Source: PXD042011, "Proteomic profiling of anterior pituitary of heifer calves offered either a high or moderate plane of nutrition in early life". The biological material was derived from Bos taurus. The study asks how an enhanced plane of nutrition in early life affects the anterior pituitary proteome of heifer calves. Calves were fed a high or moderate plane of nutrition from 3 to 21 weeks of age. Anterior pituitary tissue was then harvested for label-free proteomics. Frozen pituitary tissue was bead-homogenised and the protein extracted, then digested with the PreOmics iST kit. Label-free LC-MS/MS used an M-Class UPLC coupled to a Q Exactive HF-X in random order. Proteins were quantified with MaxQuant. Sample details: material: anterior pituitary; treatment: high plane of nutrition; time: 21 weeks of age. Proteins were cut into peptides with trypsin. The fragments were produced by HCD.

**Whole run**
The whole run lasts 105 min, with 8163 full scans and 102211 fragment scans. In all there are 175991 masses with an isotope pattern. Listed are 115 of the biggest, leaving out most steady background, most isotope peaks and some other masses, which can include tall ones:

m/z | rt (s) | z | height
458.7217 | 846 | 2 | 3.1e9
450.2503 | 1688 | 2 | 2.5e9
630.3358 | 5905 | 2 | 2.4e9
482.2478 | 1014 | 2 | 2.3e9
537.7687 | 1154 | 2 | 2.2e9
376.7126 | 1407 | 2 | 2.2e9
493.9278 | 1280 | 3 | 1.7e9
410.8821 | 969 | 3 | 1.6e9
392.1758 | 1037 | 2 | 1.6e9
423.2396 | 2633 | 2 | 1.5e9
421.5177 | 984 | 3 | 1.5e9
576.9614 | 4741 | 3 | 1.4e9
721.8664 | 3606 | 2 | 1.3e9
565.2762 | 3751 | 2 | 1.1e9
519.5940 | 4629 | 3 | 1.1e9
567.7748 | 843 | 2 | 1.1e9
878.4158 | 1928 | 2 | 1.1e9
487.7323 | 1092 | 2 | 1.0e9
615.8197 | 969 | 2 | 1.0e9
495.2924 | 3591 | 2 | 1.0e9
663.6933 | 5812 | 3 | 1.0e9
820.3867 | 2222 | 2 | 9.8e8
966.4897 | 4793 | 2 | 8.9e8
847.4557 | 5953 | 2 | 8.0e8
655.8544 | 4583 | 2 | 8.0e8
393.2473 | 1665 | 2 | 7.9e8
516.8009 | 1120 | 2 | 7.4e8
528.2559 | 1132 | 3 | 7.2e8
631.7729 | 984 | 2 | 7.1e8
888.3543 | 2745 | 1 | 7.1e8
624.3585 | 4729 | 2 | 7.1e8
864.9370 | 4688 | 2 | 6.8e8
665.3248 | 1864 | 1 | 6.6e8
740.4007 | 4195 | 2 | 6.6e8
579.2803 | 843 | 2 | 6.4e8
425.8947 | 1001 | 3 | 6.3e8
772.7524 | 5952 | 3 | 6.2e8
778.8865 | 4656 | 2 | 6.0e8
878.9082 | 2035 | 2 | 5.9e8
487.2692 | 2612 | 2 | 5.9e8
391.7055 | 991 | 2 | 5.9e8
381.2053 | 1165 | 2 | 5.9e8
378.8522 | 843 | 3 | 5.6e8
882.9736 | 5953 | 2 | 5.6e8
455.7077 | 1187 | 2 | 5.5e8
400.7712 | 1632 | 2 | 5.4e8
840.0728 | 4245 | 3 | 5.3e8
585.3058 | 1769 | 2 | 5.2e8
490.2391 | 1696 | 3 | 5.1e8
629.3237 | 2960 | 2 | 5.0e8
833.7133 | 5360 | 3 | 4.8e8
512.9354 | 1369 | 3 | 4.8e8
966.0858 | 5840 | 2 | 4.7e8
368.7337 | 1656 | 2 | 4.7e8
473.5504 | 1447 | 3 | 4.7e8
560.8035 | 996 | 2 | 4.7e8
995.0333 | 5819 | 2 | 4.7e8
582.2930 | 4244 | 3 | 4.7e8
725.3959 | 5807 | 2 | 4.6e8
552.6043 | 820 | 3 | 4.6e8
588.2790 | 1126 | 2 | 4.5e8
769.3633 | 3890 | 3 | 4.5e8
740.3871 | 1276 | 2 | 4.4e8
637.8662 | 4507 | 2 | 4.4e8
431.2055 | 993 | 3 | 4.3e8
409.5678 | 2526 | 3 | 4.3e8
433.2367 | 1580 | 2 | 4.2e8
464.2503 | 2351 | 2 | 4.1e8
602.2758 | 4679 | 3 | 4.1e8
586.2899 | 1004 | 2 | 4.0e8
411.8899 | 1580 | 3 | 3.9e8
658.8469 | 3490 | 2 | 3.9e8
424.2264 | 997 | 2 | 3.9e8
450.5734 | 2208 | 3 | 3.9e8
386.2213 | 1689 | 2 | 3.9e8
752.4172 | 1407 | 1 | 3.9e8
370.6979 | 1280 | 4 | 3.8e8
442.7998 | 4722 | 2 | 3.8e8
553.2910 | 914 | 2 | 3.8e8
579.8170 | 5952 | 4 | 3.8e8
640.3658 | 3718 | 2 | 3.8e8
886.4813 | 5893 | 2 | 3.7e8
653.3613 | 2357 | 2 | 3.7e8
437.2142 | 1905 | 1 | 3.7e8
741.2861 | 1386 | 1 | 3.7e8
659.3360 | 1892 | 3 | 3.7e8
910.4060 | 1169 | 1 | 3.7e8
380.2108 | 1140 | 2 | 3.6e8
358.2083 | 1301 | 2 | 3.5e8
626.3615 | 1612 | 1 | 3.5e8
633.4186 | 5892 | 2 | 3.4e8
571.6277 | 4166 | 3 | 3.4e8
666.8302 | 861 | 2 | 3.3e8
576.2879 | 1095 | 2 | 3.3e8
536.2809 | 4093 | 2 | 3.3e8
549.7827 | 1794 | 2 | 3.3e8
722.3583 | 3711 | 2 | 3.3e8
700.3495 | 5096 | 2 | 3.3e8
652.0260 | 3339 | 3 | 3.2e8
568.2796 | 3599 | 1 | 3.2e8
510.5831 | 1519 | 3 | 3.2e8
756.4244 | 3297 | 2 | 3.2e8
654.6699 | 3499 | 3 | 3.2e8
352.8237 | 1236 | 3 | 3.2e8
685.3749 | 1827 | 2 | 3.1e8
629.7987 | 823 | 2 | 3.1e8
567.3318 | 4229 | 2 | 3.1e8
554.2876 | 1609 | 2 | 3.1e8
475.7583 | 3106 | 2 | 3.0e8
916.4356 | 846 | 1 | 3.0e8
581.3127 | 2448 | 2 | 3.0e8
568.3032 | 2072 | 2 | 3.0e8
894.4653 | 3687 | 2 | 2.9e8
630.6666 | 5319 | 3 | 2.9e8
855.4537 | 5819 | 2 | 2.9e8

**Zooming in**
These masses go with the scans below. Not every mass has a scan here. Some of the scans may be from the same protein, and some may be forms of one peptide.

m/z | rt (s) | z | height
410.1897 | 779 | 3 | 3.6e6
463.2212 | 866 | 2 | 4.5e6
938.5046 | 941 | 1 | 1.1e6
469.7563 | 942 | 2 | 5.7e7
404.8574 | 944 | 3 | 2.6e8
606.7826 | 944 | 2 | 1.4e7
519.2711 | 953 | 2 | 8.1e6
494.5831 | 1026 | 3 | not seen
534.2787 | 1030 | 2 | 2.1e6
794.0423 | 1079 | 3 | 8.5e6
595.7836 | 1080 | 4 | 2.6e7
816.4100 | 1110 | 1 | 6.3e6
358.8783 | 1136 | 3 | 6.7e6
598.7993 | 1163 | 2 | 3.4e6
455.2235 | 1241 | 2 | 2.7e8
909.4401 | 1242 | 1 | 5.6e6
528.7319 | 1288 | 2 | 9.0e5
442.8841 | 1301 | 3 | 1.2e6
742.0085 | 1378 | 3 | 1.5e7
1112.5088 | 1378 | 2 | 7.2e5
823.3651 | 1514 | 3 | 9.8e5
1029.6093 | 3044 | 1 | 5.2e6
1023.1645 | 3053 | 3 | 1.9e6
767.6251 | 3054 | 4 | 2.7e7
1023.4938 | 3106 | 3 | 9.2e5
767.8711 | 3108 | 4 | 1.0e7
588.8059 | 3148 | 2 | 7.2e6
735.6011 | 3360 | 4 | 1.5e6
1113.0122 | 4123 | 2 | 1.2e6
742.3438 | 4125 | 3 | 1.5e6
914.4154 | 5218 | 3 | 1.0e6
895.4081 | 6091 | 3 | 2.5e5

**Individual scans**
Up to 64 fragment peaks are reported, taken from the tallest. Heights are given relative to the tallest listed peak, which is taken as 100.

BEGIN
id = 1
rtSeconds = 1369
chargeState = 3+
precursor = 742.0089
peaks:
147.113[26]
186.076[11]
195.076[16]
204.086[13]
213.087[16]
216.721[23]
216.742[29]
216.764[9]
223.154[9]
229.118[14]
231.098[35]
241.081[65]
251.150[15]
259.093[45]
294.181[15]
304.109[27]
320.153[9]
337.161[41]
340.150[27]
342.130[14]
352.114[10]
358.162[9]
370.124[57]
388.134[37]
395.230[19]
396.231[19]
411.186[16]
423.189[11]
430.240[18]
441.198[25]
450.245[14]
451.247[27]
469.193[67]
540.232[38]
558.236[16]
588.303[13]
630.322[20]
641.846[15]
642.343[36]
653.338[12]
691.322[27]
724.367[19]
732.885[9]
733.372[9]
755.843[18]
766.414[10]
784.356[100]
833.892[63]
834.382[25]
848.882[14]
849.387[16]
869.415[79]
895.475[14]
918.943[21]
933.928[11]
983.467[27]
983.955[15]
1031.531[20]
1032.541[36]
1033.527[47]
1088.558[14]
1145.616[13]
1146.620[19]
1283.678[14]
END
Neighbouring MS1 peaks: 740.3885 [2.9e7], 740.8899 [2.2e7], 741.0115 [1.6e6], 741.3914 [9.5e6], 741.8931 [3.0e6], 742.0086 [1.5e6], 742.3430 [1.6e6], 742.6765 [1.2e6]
Peptide call: EEEVAVGEGPGPRGDDAETGPR, probable
From: Pro-opiomelanocortin (POMC, P01190)
Annotated peaks: 430.240: y4; 630.322: y6; 691.322: y14++; 755.843: y15++; 784.356: y16++; 833.892: y17++; 869.415: y18++; 918.943: y19++; 983.467: y20++; 259.093: b2; 388.134: b3; 558.236: b5; 241.081: b2-H2O; 370.124: b3-H2O; 469.193: b4-H2O; 540.232: b5-H2O; 231.098: a2; 229.118: internal-EV; 340.150: internal-EEV-H2O; 358.162: internal-EEV

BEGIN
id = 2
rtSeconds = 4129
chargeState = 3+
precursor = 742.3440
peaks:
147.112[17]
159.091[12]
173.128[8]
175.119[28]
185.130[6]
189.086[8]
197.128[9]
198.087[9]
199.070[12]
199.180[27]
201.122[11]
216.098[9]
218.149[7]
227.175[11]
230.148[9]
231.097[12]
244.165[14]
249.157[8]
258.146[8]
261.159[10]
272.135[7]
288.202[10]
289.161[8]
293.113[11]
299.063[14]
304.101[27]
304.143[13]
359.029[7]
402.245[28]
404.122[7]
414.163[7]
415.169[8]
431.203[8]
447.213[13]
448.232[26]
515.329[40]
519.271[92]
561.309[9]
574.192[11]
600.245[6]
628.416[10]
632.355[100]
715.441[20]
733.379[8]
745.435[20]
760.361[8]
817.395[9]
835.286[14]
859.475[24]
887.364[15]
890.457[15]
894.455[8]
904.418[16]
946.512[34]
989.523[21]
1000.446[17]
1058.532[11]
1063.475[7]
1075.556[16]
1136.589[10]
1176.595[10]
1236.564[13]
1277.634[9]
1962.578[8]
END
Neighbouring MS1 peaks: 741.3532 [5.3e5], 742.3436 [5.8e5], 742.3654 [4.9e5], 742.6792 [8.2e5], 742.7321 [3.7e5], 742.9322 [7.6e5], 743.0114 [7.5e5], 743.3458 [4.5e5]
Peptide call: ESSQC[Carbamidomethyl]QDLTTESNLLAC[Carbamidomethyl]IR, secure
From: Pro-opiomelanocortin (POMC, P01190)
Annotated peaks: 175.119: y1; 288.202: y2; 448.232: y3; 519.271: y4; 632.355: y5; 745.435: y6; 859.475: y7; 946.512: y8; 1075.556: y9; 1176.595: y10; 1277.634: y11; 835.286: b7; 431.203: y3-NH3; 1058.532: y9-NH3; 199.070: b2-H2O; 414.163: b4-H2O; 574.192: b5-H2O; 189.086: a2; 185.130: internal-LA; 198.087: internal-SQ-H2O; 199.180: internal-LL-CO; 216.098: internal-SQ; 227.175: internal-LL; 231.097: internal-TE; 404.122: internal-C[Carbamidomethyl]QD

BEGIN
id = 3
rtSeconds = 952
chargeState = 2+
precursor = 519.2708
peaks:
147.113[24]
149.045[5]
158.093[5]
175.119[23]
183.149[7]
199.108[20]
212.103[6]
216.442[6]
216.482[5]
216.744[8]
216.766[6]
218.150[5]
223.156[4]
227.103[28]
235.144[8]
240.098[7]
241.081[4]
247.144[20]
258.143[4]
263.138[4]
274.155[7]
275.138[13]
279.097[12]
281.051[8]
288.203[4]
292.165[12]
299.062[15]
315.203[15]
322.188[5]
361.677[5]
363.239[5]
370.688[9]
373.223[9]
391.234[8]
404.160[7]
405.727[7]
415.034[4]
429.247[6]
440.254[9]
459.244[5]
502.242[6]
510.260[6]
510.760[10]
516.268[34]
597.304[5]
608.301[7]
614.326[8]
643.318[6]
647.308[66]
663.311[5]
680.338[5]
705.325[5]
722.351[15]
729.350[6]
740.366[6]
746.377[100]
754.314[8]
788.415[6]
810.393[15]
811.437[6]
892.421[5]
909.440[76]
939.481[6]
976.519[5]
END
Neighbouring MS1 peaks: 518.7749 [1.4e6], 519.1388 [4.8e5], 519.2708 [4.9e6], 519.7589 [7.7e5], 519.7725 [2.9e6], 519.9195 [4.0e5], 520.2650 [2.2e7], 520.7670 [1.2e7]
Peptide call: KYVMGHFR, secure
From: Pro-opiomelanocortin (POMC, P01190)
Annotated peaks: 175.119: y1; 322.188: y2; 459.244: y3; 516.268: y4; 647.308: y5; 746.377: y6; 909.440: y7; 292.165: b2; 391.234: b3; 158.093: y1-NH3; 729.350: y6-NH3; 892.421: y7-NH3; 274.155: b2-H2O; 275.138: b2-NH3; 373.223: b3-H2O; 363.239: a3; 510.760: precursor-NH3++; 235.144: internal-YV-CO; 263.138: internal-YV

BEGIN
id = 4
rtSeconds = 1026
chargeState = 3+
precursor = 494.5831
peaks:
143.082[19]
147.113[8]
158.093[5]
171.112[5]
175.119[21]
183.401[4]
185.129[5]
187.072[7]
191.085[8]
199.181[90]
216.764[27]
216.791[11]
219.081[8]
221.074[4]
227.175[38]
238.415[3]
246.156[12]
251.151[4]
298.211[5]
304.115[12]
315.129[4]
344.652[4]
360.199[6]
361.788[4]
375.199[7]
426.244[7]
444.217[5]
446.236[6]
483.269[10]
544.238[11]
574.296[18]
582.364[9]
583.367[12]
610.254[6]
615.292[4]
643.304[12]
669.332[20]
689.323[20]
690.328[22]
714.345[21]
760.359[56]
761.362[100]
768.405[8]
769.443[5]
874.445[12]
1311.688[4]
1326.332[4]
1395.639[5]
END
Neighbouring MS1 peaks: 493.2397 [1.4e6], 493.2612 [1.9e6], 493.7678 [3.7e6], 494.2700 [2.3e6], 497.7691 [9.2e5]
Peptide call: REEEVAVGEGPGPR, secure
From: Pro-opiomelanocortin (POMC, P01190)
Annotated peaks: 175.119: y1; 426.244: y4; 483.269: y5; 669.332: y7; 768.405: y8; 544.238: b4; 643.304: b5; 714.345: b6; 158.093: y1-NH3
Further peaks fit a co-eluting peptide: LLADQAEAR, charge 2, m/z 493.77; its peaks: 227.175: b2; 246.156: y2; 298.211: b3; 375.199: y3; 446.236: y4; 574.296: y5; 689.323: y6; 760.359: y7

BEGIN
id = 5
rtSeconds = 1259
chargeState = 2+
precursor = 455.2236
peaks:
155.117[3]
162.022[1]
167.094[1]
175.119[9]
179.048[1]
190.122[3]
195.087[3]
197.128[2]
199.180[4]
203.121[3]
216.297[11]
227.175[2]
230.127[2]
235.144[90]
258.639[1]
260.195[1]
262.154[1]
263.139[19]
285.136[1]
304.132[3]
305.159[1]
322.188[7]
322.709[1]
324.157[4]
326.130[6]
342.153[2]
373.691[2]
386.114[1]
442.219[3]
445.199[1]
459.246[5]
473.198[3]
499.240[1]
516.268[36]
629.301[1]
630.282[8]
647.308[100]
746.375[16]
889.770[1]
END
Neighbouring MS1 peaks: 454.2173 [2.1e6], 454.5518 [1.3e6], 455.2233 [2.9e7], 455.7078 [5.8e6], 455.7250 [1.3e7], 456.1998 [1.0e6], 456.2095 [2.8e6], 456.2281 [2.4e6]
Compared with scan 3, this peptide measures about 128.09 Da lighter. Shared peaks include that scan's y1, y2, y3, y4, y5 and y6. Moved by the same mass: scan 3's b3 to 263.139 (b2 here).
Peptide call: YVMGHFR, secure
From: Pro-opiomelanocortin (POMC, P01190)
Annotated peaks: 175.119: y1; 322.188: y2; 459.246: y3; 516.268: y4; 258.639: y4++; 647.308: y5; 324.157: y5++; 746.375: y6; 373.691: y6++; 263.139: b2; 305.159: y2-NH3; 442.219: y3-NH3; 499.240: y4-NH3; 630.282: y5-NH3; 235.144: a2; 167.094: internal-GH-CO; 195.087: internal-GH; 285.136: internal-HF; 326.130: internal-MGH; 342.153: internal-GHF; 473.198: internal-MGHF

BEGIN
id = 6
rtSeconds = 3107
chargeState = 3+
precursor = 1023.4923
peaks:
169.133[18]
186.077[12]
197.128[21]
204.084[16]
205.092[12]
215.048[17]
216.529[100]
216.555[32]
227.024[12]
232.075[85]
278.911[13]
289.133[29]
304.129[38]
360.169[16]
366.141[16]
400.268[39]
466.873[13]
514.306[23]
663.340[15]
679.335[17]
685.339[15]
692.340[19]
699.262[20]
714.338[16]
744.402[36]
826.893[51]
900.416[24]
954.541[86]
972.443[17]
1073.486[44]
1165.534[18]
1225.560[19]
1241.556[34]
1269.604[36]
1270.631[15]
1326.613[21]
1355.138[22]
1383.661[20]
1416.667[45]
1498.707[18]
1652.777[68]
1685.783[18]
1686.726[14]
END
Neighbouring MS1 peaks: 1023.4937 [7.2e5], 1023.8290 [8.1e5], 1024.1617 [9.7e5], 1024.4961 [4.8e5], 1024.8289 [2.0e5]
Peptide call: AC[Carbamidomethyl]KPDLSAETPVFPGN[Deamidated]GDEQPLTENPRK, probable
From: Pro-opiomelanocortin (POMC, P01190)
Annotated peaks: 400.268: y3; 514.306: y4; 744.402: y6; 954.541: y8; 1383.661: y12; 692.340: y12++; 1498.707: y13; 1652.777: y15; 826.893: y15++; 900.416: y16++; 1355.138: y25++; 232.075: b2; 360.169: b3; 685.339: b6; 972.443: b9; 1073.486: b10; 1269.604: b12; 1416.667: b13; 1685.783: b16; 1326.613: b25-NH3++; 204.084: a2; 169.133: internal-PV-CO; 197.128: internal-PV; 289.133: internal-C[Carbamidomethyl]K

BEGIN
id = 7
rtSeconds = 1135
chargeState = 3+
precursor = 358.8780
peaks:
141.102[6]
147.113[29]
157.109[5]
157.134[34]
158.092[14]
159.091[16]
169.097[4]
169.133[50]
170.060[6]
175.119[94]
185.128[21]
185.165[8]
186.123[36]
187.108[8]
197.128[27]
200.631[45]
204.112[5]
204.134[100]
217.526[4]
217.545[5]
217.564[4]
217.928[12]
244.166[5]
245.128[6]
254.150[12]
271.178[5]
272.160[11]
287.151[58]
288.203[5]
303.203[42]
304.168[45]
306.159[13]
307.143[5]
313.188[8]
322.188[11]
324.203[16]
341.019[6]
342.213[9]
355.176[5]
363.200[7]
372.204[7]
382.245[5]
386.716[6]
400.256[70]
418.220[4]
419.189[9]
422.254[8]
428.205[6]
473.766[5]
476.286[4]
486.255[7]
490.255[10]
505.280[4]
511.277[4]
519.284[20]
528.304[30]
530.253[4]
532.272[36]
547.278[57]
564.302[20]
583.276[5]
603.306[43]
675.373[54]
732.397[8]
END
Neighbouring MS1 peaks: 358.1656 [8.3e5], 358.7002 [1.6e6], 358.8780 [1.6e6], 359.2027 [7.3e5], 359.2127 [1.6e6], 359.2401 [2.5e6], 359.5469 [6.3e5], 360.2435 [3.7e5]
Peptide call: FRWGKPVGK, secure
From: Pro-opiomelanocortin (POMC, P01190)
Annotated peaks: 147.113: y1; 204.134: y2; 303.203: y3; 400.256: y4; 200.631: y4++; 490.255: b3; 547.278: b4; 675.373: b5; 386.716: b6++; 186.123: y2-H2O; 187.108: y2-NH3; 382.245: y4-H2O; 287.151: b2-NH3; 530.253: b4-NH3; 519.284: a4; 169.133: internal-PV-CO; 197.128: internal-PV; 254.150: internal-PVG; 372.204: internal-WGK; 528.304: internal-RWGK; 159.091: imm W

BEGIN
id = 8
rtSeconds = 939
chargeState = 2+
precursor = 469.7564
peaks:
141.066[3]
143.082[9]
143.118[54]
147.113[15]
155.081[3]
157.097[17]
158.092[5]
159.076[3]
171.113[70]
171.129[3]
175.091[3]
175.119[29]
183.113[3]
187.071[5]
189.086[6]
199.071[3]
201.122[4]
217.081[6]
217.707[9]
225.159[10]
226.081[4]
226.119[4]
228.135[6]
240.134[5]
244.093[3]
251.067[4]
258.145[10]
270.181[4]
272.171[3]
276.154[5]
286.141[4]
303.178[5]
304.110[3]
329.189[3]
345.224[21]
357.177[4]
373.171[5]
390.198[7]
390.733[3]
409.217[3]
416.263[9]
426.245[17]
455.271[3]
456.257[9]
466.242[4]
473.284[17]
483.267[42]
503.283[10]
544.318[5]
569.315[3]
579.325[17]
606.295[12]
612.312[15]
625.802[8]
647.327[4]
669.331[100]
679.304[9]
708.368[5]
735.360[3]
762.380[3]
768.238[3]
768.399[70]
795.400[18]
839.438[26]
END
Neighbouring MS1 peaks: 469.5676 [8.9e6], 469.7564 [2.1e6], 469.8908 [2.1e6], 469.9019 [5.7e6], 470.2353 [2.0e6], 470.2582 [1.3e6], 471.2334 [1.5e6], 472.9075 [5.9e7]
Against scan 4, this peptide measures about 543.23 Da lighter. The peaks in common include that scan's y1, y4, y5, y7 and y8. Shifted by that mass: scan 4's b6 to 171.113 (b2 here).
Peptide call: VAVGEGPGPR, secure
From: Pro-opiomelanocortin (POMC, P01190)
Annotated peaks: 175.119: y1; 272.171: y2; 426.245: y4; 483.267: y5; 612.312: y6; 669.331: y7; 768.399: y8; 839.438: y9; 171.113: b2; 270.181: b3; 158.092: y1-NH3; 409.217: y4-NH3; 466.242: y5-NH3; 143.118: a2; 155.081: internal-GP; 157.097: internal-VG; 159.076: internal-GE-CO; 187.071: internal-GE; 226.081: internal-GEG-H2O; 228.135: internal-AVG; 244.093: internal-GEG; 286.141: internal-VGE; 357.177: internal-AVGE

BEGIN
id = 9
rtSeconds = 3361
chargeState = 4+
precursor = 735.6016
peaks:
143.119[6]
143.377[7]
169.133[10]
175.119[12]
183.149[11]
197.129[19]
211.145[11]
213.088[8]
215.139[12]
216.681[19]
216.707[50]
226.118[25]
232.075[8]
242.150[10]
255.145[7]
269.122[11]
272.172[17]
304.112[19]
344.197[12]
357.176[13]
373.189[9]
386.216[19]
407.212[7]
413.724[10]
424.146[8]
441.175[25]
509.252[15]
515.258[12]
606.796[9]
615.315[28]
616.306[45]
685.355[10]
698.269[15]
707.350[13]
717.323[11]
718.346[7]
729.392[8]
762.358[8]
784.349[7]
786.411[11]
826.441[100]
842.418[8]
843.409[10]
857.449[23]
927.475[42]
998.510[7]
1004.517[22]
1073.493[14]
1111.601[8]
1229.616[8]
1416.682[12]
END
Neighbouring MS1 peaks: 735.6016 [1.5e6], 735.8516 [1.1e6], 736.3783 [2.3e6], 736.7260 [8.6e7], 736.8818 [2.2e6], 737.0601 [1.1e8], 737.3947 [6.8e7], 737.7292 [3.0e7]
Relative to scan 6, the neutral mass is about 129.08 Da lighter. Recurring here: scan 6's b2, b10 and b13. Moved by the same mass, divided by the ion's charge: scan 6's y15++ to 762.358 (y14++ here).
Peptide call: AC[Carbamidomethyl]KPDLSAETPVFPGNGDEQPLTENPR, probable
From: Pro-opiomelanocortin (POMC, P01190)
Annotated peaks: 175.119: y1; 272.172: y2; 386.216: y3; 515.258: y4; 616.306: y5; 729.392: y6; 826.441: y7; 413.724: y7++; 762.358: y14++; 232.075: b2; 843.409: b8; 1073.493: b10; 1416.682: b13; 255.145: y2-NH3; 344.197: internal-PVF; 441.175: internal-PGNGD

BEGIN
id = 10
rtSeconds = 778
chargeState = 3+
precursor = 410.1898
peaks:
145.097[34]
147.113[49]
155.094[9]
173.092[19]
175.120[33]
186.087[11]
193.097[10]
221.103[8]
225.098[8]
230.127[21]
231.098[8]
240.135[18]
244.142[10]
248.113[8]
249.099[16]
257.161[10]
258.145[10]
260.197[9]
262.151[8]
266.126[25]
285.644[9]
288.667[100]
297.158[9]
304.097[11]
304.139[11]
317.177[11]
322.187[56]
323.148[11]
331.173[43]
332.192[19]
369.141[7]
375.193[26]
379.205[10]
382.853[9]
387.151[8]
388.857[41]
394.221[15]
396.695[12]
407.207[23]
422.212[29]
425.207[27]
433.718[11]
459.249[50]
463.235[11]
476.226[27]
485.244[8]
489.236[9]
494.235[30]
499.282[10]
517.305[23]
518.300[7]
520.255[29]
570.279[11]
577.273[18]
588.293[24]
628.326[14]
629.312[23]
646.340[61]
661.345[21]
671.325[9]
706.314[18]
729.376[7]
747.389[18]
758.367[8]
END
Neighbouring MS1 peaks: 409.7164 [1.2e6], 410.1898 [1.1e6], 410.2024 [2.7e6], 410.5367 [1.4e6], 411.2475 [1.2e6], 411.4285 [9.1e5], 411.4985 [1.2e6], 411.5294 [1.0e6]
Peptide call: RSYSM[Oxidation]EHFR, secure
From: Pro-opiomelanocortin (POMC, P01190)
Annotated peaks: 175.120: y1; 322.187: y2; 459.249: y3; 230.127: y3++; 588.293: y4; 244.142: b2; 407.207: b3; 494.235: b4; 570.279: y4-H2O; 285.644: y4-H2O++; 671.325: y5-CH4SO; 758.367: y6-CH4SO; 476.226: b4-H2O; 577.273: b5-CH4SO; 706.314: b6-CH4SO; 379.205: a3; 388.857: precursor-CH4SO+++

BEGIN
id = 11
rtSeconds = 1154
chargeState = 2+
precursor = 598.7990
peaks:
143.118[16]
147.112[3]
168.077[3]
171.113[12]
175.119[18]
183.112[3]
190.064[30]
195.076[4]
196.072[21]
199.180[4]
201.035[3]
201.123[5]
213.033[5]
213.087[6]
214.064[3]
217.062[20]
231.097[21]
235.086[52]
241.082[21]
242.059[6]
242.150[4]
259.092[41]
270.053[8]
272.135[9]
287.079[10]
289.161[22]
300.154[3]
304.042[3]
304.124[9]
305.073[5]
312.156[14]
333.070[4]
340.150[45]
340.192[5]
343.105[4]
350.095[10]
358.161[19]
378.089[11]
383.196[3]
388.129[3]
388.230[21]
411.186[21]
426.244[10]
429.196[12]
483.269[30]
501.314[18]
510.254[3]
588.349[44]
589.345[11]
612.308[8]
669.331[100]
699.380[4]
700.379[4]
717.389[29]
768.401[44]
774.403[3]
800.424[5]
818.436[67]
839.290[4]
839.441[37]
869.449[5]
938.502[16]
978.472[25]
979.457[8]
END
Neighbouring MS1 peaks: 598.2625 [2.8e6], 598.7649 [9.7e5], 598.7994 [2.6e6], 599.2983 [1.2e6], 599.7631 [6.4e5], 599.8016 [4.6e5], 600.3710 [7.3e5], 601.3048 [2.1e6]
Relative to scan 8, the neutral mass is about 258.09 Da heavier. Shared peaks include that scan's y1, y4, y5, y6, y7, y8 and y9. Moved by the same mass: scan 8's b2 to 429.196 (b4 here).
Peptide call: EEVAVGEGPGPR, secure
From: Pro-opiomelanocortin (POMC, P01190)
Annotated peaks: 175.119: y1; 426.244: y4; 483.269: y5; 612.308: y6; 669.331: y7; 768.401: y8; 839.441: y9; 938.502: y10; 259.092: b2; 358.161: b3; 429.196: b4; 241.082: b2-H2O; 340.150: b3-H2O; 411.186: b4-H2O; 510.254: b5-H2O; 231.097: a2; 143.118: internal-VA-CO; 171.113: internal-VA; 300.154: internal-EVA

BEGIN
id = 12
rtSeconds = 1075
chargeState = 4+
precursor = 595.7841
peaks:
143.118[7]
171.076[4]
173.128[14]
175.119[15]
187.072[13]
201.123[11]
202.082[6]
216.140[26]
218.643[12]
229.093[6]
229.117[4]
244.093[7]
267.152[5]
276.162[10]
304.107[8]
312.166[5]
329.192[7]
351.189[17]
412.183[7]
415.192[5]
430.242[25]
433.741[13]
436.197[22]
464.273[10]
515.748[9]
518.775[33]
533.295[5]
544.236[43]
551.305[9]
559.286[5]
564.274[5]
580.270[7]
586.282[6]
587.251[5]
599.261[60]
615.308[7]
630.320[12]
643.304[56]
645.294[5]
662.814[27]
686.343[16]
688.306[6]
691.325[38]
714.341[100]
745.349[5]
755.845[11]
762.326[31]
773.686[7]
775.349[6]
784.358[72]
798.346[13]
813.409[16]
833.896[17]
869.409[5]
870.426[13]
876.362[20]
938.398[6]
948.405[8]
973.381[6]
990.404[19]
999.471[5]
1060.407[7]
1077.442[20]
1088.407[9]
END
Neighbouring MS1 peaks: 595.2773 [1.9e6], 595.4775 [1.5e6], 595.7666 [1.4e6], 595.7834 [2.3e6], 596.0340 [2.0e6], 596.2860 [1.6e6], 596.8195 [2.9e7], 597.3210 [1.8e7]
Relative to scan 1, the neutral mass is about 156.10 Da heavier. The peaks in common include scan 1's y4, y6, y14++, y15++, y16++, y17++ and y18++. Shifted by that mass: that scan's b2 to 415.192 (b3 here), b3 to 544.236 (b4 here), b5 to 714.341 (b6 here).
Peptide call: REEEVAVGEGPGPRGDDAETGPR, secure
From: Pro-opiomelanocortin (POMC, P01190)
Annotated peaks: 175.119: y1; 329.192: y3; 430.242: y4; 559.286: y5; 630.320: y6; 745.349: y7; 662.814: y13++; 691.325: y14++; 755.845: y15++; 784.358: y16++; 833.896: y17++; 869.409: y18++; 415.192: b3; 544.236: b4; 643.304: b5; 714.341: b6; 813.409: b7; 870.426: b8; 999.471: b9; 312.166: y3-NH3; 775.349: y16-H2O++; 615.308: a5; 686.343: a6; 187.072: internal-GE; 201.123: internal-EV-CO; 229.117: internal-EV; 244.093: internal-GEG

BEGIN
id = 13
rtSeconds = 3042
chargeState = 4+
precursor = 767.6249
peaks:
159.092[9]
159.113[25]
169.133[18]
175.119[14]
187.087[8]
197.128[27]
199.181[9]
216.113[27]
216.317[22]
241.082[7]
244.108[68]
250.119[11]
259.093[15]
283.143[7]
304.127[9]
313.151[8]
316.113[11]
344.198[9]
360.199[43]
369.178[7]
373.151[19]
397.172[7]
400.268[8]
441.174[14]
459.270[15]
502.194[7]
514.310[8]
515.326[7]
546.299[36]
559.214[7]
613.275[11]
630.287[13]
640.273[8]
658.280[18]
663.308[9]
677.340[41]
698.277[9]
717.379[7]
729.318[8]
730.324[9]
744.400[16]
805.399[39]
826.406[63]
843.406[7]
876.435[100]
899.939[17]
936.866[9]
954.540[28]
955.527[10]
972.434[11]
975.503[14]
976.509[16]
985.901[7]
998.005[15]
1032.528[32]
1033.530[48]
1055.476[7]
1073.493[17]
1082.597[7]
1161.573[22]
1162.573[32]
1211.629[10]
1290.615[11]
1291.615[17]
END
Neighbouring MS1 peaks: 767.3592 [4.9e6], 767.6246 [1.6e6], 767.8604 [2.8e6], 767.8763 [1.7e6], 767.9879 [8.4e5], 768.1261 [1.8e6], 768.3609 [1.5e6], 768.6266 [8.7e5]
Compared with scan 6, this peptide measures about 0.98 Da lighter. Recurring here: scan 6's b10, y3, y4, y6 and y8. Moved by the same mass, divided by the ion's charge: that scan's y15++ to 826.406, y16++ to 899.939.
Peptide call: AC[Carbamidomethyl]KPDLSAETPVFPGNGDEQPLTENPRK, probable
From: Pro-opiomelanocortin (POMC, P01190)
Annotated peaks: 400.268: y3; 514.310: y4; 744.400: y6; 954.540: y8; 1082.597: y9; 1211.629: y10; 826.406: y15++; 899.939: y16++; 998.005: y18++; 843.406: b8; 1073.493: b10; 1055.476: b10-H2O
Further peaks fit a co-eluting peptide: GWEEGVAQMSVGQR, charge 2, m/z 767.36; its peaks: 175.119: y1; 244.108: b2; 360.199: y3; 373.151: b3; 459.270: y4; 502.194: b4; 546.299: y5; 559.214: b5; 658.280: b6; 677.340: y6; 729.318: b7; 805.399: y7; 876.435: y8; 975.503: y9; 1032.528: y10; 1161.573: y11; 1290.615: y12

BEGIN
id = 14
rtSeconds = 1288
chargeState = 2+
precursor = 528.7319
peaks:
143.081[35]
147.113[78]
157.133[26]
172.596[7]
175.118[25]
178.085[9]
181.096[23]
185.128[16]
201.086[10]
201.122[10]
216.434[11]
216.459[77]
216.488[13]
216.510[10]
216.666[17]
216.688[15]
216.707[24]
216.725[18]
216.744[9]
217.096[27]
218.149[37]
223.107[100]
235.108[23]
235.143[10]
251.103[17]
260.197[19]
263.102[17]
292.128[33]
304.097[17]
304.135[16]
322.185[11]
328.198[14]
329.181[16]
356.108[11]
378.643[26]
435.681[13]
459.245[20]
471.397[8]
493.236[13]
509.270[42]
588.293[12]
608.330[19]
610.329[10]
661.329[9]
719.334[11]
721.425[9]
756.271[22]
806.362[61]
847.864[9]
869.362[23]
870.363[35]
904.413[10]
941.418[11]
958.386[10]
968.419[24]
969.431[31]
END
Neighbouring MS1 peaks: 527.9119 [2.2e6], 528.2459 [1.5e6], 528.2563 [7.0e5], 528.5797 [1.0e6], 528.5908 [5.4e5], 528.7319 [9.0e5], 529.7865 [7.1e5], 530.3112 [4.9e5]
Compared with scan 10, this peptide measures about 172.10 Da lighter. Shared peaks include scan 10's y1, y2, y3 and y4.
Peptide call: SYSMEHFR, secure
From: Pro-opiomelanocortin (POMC, P01190)
Annotated peaks: 175.118: y1; 322.185: y2; 459.245: y3; 588.293: y4; 719.334: y5; 806.362: y6; 969.431: y7; 251.103: b2; 223.107: a2

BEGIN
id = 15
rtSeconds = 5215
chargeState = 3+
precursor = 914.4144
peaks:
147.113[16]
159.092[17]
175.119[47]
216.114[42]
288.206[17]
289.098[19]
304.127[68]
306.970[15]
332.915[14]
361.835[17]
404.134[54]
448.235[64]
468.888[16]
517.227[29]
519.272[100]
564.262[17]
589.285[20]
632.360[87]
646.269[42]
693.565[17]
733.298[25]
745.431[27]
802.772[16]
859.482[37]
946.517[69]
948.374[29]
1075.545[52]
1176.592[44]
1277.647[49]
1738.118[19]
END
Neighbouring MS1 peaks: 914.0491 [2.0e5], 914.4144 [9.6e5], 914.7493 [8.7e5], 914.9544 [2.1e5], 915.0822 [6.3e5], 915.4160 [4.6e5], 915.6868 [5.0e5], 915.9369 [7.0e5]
Relative to scan 2, this peptide measures about 516.21 Da heavier. The peaks in common include scan 2's y4, y5, y6, y7, y8, y9, y10 and y11.
Peptide call: GWC[Carbamidomethyl]LESSQC[Carbamidomethyl]QDLTTESNLLAC[Carbamidomethyl]IR, secure
From: Pro-opiomelanocortin (POMC, P01190)
Annotated peaks: 175.119: y1; 288.206: y2; 448.235: y3; 519.272: y4; 632.360: y5; 745.431: y6; 859.482: y7; 946.517: y8; 1075.545: y9; 1176.592: y10; 1277.647: y11; 404.134: b3; 517.227: b4; 646.269: b5; 733.298: b6; 948.374: b8; 216.114: a2; 289.098: internal-QC[Carbamidomethyl]; 159.092: imm W

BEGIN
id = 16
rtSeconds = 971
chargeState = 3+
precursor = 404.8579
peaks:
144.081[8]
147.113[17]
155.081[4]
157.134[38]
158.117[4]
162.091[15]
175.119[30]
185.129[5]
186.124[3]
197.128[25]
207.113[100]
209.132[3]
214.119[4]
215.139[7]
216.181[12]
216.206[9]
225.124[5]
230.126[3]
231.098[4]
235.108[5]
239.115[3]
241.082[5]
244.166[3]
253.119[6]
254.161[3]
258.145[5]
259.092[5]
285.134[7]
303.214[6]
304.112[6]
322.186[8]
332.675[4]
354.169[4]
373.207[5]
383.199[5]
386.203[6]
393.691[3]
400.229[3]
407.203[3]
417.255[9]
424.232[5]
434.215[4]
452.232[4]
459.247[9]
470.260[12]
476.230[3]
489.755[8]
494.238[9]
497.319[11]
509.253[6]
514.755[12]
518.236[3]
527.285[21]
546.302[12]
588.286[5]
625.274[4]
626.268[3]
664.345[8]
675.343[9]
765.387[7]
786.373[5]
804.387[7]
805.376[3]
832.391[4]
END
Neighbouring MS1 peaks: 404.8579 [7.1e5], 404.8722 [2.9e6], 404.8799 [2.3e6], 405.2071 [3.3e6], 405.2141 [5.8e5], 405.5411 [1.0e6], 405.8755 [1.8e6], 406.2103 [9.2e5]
Relative to scan 10, the neutral mass is about 16.00 Da lighter. Shared peaks include that scan's b3, b4, y1, y2, y3, y3++ and y4.
Peptide call: RSYSMEHFR, probable
From: Pro-opiomelanocortin (POMC, P01190)
Annotated peaks: 175.119: y1; 322.186: y2; 459.247: y3; 230.126: y3++; 588.286: y4; 407.203: b3; 494.238: b4; 625.274: b5; 476.230: b4-H2O
Further peaks fit a co-eluting peptide: SFGGVTHGPPEK, charge 3, m/z 404.87; its peaks: 147.113: y1; 235.108: b2; 373.207: y3; 470.260: y4; 527.285: y5; 765.387: y7

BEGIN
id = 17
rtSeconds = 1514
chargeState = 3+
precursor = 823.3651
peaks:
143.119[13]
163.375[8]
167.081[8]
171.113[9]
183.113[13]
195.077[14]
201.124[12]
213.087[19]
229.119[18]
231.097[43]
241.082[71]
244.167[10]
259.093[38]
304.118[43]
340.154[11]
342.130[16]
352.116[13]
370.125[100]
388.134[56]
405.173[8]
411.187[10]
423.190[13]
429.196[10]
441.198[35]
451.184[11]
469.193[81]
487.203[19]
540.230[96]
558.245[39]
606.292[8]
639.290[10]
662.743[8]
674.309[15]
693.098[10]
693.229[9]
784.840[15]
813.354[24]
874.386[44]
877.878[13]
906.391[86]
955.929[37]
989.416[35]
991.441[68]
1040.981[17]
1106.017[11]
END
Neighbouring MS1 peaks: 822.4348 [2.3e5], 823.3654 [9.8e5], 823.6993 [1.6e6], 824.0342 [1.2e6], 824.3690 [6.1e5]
Against scan 1, the neutral mass is about 244.07 Da heavier. Recurring here: scan 1's b2, b3 and b5. Moved by the same mass, divided by the ion's charge: scan 1's y4 to 674.309 (y6 here), y6 to 874.386 (y8 here), y14++ to 813.354 (y16++ here), y15++ to 877.878 (y17++ here), y16++ to 906.391 (y18++ here).
Peptide call: EEEVAVGEGPGPRGDDAETGPRED, probable
From: Pro-opiomelanocortin (POMC, P01190)
Annotated peaks: 674.309: y6; 874.386: y8; 989.416: y9; 784.840: y15++; 813.354: y16++; 877.878: y17++; 906.391: y18++; 955.929: y19++; 991.441: y20++; 1040.981: y21++; 259.093: b2; 388.134: b3; 487.203: b4; 558.245: b5; 241.082: b2-H2O; 370.125: b3-H2O; 469.193: b4-H2O; 540.230: b5-H2O; 639.290: b6-H2O; 231.097: a2; 143.119: internal-VA-CO; 171.113: internal-VA; 201.124: internal-EV-CO; 229.119: internal-EV; 429.196: internal-EEVA

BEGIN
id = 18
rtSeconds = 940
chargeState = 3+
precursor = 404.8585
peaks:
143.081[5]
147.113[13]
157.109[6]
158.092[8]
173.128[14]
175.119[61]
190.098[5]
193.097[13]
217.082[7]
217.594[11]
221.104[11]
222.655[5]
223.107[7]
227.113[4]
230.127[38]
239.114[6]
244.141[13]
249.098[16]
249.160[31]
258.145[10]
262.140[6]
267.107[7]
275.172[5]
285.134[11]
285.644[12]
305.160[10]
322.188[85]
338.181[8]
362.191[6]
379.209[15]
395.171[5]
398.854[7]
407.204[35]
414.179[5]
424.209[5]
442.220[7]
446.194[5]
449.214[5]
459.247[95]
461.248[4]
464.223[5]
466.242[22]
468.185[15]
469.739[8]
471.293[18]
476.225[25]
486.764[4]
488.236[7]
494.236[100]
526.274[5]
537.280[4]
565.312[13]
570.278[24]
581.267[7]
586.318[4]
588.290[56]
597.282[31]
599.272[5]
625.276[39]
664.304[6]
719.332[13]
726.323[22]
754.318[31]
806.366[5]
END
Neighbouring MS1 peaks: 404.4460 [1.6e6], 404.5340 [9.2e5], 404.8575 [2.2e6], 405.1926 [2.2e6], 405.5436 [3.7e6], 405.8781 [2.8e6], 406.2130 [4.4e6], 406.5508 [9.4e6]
Same precursor as scan 16. The peaks in common include that scan's b3, b4, b5, y1, y2, y3, y3++ and y4.
Peptide call: RSYSMEHFR, secure
From: Pro-opiomelanocortin (POMC, P01190)
Annotated peaks: 175.119: y1; 322.188: y2; 459.247: y3; 230.127: y3++; 588.290: y4; 719.332: y5; 806.366: y6; 244.141: b2; 407.204: b3; 494.236: b4; 625.276: b5; 754.318: b6; 446.194: b7++; 157.109: y1-H2O; 158.092: y1-NH3; 305.160: y2-NH3; 442.220: y3-NH3; 570.278: y4-H2O; 285.644: y4-H2O++; 395.171: y6-NH3++; 227.113: b2-NH3; 476.225: b4-H2O; 379.209: a3; 466.242: a4; 597.282: a5; 726.323: a6; 398.854: precursor-H2O+++; 239.114: internal-EH-CO; 249.098: internal-EH-H2O; 267.107: internal-EH; 285.134: internal-HF; 414.179: internal-EHF

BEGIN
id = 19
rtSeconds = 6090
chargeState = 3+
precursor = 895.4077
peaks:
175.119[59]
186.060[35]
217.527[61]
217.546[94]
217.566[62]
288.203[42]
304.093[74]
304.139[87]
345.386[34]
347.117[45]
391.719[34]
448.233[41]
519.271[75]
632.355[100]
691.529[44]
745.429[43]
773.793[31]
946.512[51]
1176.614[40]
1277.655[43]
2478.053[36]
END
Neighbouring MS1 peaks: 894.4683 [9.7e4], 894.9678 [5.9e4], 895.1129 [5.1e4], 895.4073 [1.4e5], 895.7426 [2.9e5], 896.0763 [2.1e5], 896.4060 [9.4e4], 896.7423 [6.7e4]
Relative to scan 15, this peptide measures about 57.02 Da lighter. Shared peaks include scan 15's y2, y3, y4, y5, y6, y8, y10 and y11. Shifted by that mass: scan 15's b3 to 347.117 (b2 here).
Peptide call: WC[Carbamidomethyl]LESSQC[Carbamidomethyl]QDLTTESNLLAC[Carbamidomethyl]IR, probable
From: Pro-opiomelanocortin (POMC, P01190)
Annotated peaks: 175.119: y1; 288.203: y2; 448.233: y3; 519.271: y4; 632.355: y5; 745.429: y6; 946.512: y8; 1176.614: y10; 1277.655: y11; 347.117: b2

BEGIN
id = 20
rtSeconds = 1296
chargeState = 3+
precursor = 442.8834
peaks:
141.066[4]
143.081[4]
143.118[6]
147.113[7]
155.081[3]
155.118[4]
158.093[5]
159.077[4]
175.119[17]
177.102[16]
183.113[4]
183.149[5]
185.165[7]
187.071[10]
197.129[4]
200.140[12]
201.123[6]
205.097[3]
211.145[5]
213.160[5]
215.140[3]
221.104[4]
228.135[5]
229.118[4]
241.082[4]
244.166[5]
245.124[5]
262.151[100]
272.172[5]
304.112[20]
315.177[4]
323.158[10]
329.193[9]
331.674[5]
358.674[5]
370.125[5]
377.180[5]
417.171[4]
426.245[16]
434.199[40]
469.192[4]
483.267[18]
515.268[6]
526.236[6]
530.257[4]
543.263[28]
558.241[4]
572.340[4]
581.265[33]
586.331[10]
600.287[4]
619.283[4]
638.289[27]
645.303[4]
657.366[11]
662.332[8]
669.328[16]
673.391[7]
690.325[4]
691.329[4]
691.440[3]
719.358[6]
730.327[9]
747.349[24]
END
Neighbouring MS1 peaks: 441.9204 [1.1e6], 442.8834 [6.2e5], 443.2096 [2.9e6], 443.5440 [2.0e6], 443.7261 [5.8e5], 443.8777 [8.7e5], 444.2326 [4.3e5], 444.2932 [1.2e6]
Peptide call: EEEVAVGEGPGPR isolated at M+1, secure
From: Pro-opiomelanocortin (POMC, P01190)
Annotated peaks: 175.119: y1; 272.172: y2; 329.193: y3; 426.245: y4; 483.267: y5; 669.328: y7; 558.241: b5; 158.093: y1-NH3; 241.082: b2-H2O; 370.125: b3-H2O; 469.192: b4-H2O

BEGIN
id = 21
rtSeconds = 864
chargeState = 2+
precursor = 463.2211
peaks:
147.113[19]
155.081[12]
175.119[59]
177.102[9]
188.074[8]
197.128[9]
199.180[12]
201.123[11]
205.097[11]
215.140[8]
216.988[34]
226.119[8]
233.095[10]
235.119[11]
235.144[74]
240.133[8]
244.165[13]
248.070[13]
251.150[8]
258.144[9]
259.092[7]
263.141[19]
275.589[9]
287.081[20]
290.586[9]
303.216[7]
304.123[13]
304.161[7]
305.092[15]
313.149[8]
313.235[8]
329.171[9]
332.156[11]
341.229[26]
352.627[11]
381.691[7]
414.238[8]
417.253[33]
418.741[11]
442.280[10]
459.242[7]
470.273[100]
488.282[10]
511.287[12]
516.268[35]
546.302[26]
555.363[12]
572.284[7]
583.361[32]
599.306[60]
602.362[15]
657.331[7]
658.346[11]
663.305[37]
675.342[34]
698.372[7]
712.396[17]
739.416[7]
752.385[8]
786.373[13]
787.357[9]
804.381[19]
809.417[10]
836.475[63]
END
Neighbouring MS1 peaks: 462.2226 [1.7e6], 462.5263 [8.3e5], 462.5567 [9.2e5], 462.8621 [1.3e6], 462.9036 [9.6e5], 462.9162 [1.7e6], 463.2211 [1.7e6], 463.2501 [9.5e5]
Relative to scan 5, the neutral mass is about 16.00 Da heavier. The peaks in common include scan 5's b2, y1, y3 and y4. Shifted by that mass, divided by the ion's charge: that scan's y5 to 663.305, y5++ to 332.156, y6++ to 381.691.
Peptide call: YVM[Oxidation]GHFR, secure
From: Pro-opiomelanocortin (POMC, P01190)
Annotated peaks: 175.119: y1; 459.242: y3; 516.268: y4; 663.305: y5; 332.156: y5++; 381.691: y6++; 263.141: b2; 599.306: y5-CH4SO; 698.372: y6-CH4SO; 235.144: a2

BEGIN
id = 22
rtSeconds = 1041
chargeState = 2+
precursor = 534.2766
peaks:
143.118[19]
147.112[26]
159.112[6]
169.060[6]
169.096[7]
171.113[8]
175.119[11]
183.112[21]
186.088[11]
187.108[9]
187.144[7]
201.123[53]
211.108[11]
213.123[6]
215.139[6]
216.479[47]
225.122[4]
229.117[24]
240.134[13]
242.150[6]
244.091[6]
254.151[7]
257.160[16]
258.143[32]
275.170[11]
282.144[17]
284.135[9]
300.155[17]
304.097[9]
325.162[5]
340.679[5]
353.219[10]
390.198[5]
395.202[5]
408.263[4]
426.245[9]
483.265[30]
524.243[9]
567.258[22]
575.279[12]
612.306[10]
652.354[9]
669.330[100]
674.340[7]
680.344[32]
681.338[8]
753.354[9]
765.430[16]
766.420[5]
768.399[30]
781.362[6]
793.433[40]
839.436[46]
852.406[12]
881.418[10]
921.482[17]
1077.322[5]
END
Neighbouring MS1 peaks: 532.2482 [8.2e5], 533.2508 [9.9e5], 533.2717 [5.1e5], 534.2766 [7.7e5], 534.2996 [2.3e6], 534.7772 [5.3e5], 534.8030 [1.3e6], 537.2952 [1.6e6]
Relative to scan 8, this peptide measures about 129.04 Da heavier. Recurring here: that scan's y1, y4, y5, y6, y7, y8 and y9. Moved by the same mass: that scan's b2 to 300.155 (b3 here).
Peptide call: EVAVGEGPGPR, secure
From: Pro-opiomelanocortin (POMC, P01190)
Annotated peaks: 175.119: y1; 426.245: y4; 483.265: y5; 612.306: y6; 669.330: y7; 768.399: y8; 839.436: y9; 229.117: b2; 300.155: b3; 921.482: y10-NH3; 211.108: b2-H2O; 282.144: b3-H2O; 201.123: a2; 143.118: internal-VA-CO; 171.113: internal-VA; 244.091: internal-GEG

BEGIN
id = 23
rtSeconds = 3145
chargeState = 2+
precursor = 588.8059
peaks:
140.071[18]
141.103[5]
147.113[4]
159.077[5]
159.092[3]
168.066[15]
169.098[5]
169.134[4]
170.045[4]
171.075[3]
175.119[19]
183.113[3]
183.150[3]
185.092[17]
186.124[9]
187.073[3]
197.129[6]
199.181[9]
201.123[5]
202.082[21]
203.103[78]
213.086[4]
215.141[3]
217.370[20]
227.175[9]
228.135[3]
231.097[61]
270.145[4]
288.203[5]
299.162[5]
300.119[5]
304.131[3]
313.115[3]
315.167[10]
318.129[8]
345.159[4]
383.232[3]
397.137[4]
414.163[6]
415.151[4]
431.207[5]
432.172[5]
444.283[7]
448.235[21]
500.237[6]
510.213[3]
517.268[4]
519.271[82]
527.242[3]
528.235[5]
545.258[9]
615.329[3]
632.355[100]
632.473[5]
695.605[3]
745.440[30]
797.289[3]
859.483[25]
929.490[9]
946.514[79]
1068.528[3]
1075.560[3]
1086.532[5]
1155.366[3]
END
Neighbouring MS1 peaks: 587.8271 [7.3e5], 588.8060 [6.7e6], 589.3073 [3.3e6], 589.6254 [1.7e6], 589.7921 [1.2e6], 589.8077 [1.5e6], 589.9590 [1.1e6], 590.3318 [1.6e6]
Against scan 2, the neutral mass is about 1048.41 Da lighter. Shared peaks include that scan's y2, y3, y4, y5, y6, y7, y8 and y9.
Peptide call: TESNLLAC[Carbamidomethyl]IR, secure
From: Pro-opiomelanocortin (POMC, P01190)
Annotated peaks: 175.119: y1; 288.203: y2; 448.235: y3; 519.271: y4; 632.355: y5; 745.440: y6; 859.483: y7; 946.514: y8; 1075.560: y9; 231.097: b2; 318.129: b3; 432.172: b4; 545.258: b5; 431.207: y3-NH3; 615.329: y5-NH3; 929.490: y8-NH3; 213.086: b2-H2O; 300.119: b3-H2O; 414.163: b4-H2O; 415.151: b4-NH3; 527.242: b5-H2O; 528.235: b5-NH3; 203.103: a2; 199.181: internal-LL-CO; 202.082: internal-SN; 227.175: internal-LL; 228.135: internal-NL; 315.167: internal-SNL; 345.159: internal-LAC[Carbamidomethyl]

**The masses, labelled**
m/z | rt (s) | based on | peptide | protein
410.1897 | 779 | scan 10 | RSYSM[Oxidation]EHFR | POMC
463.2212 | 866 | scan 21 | YVM[Oxidation]GHFR | POMC
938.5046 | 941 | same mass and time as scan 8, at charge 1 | VAVGEGPGPR | POMC
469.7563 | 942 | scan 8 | VAVGEGPGPR | POMC
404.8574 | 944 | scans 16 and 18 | RSYSMEHFR | POMC
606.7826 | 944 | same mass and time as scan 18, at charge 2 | RSYSMEHFR | POMC
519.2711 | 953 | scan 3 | KYVMGHFR | POMC
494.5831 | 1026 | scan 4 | REEEVAVGEGPGPR | POMC
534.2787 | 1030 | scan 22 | EVAVGEGPGPR | POMC
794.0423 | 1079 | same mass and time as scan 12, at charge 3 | REEEVAVGEGPGPRGDDAETGPR | POMC
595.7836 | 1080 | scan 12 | REEEVAVGEGPGPRGDDAETGPR | POMC
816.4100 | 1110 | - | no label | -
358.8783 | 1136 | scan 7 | FRWGKPVGK | POMC
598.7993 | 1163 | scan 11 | EEVAVGEGPGPR | POMC
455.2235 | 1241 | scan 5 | YVMGHFR | POMC
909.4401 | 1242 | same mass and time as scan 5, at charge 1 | YVMGHFR | POMC
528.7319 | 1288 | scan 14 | SYSMEHFR | POMC
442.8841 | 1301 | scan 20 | EEEVAVGEGPGPR isolated at M+1 | POMC
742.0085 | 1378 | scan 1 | EEEVAVGEGPGPRGDDAETGPR | POMC
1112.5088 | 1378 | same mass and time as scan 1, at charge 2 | EEEVAVGEGPGPRGDDAETGPR | POMC
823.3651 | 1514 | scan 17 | EEEVAVGEGPGPRGDDAETGPRED | POMC
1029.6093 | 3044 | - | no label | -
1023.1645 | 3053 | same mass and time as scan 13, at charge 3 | AC[Carbamidomethyl]KPDLSAETPVFPGNGDEQPLTENPRK | POMC
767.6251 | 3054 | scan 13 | AC[Carbamidomethyl]KPDLSAETPVFPGNGDEQPLTENPRK | POMC
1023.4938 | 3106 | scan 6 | AC[Carbamidomethyl]KPDLSAETPVFPGN[Deamidated]GDEQPLTENPRK | POMC
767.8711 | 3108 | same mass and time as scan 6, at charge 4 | AC[Carbamidomethyl]KPDLSAETPVFPGN[Deamidated]GDEQPLTENPRK | POMC
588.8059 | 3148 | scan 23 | TESNLLAC[Carbamidomethyl]IR | POMC
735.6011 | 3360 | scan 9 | AC[Carbamidomethyl]KPDLSAETPVFPGNGDEQPLTENPR | POMC
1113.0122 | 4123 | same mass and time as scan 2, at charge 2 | ESSQC[Carbamidomethyl]QDLTTESNLLAC[Carbamidomethyl]IR | POMC
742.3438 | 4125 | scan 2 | ESSQC[Carbamidomethyl]QDLTTESNLLAC[Carbamidomethyl]IR | POMC
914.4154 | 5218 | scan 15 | GWC[Carbamidomethyl]LESSQC[Carbamidomethyl]QDLTTESNLLAC[Carbamidomethyl]IR | POMC
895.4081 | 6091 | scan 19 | WC[Carbamidomethyl]LESSQC[Carbamidomethyl]QDLTTESNLLAC[Carbamidomethyl]IR | POMC

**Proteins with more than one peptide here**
- Scans 1, 2, 3, 4, 5, 6, 7, 8, 9, 10, 11, 12, 13, 14, 15, 16, 17, 18, 19, 20, 21, 22 and 23: 19 peptides of Pro-opiomelanocortin (POMC, P01190). These scans cover residues 26-83, 105-129 and 131-146 of its 265 residues.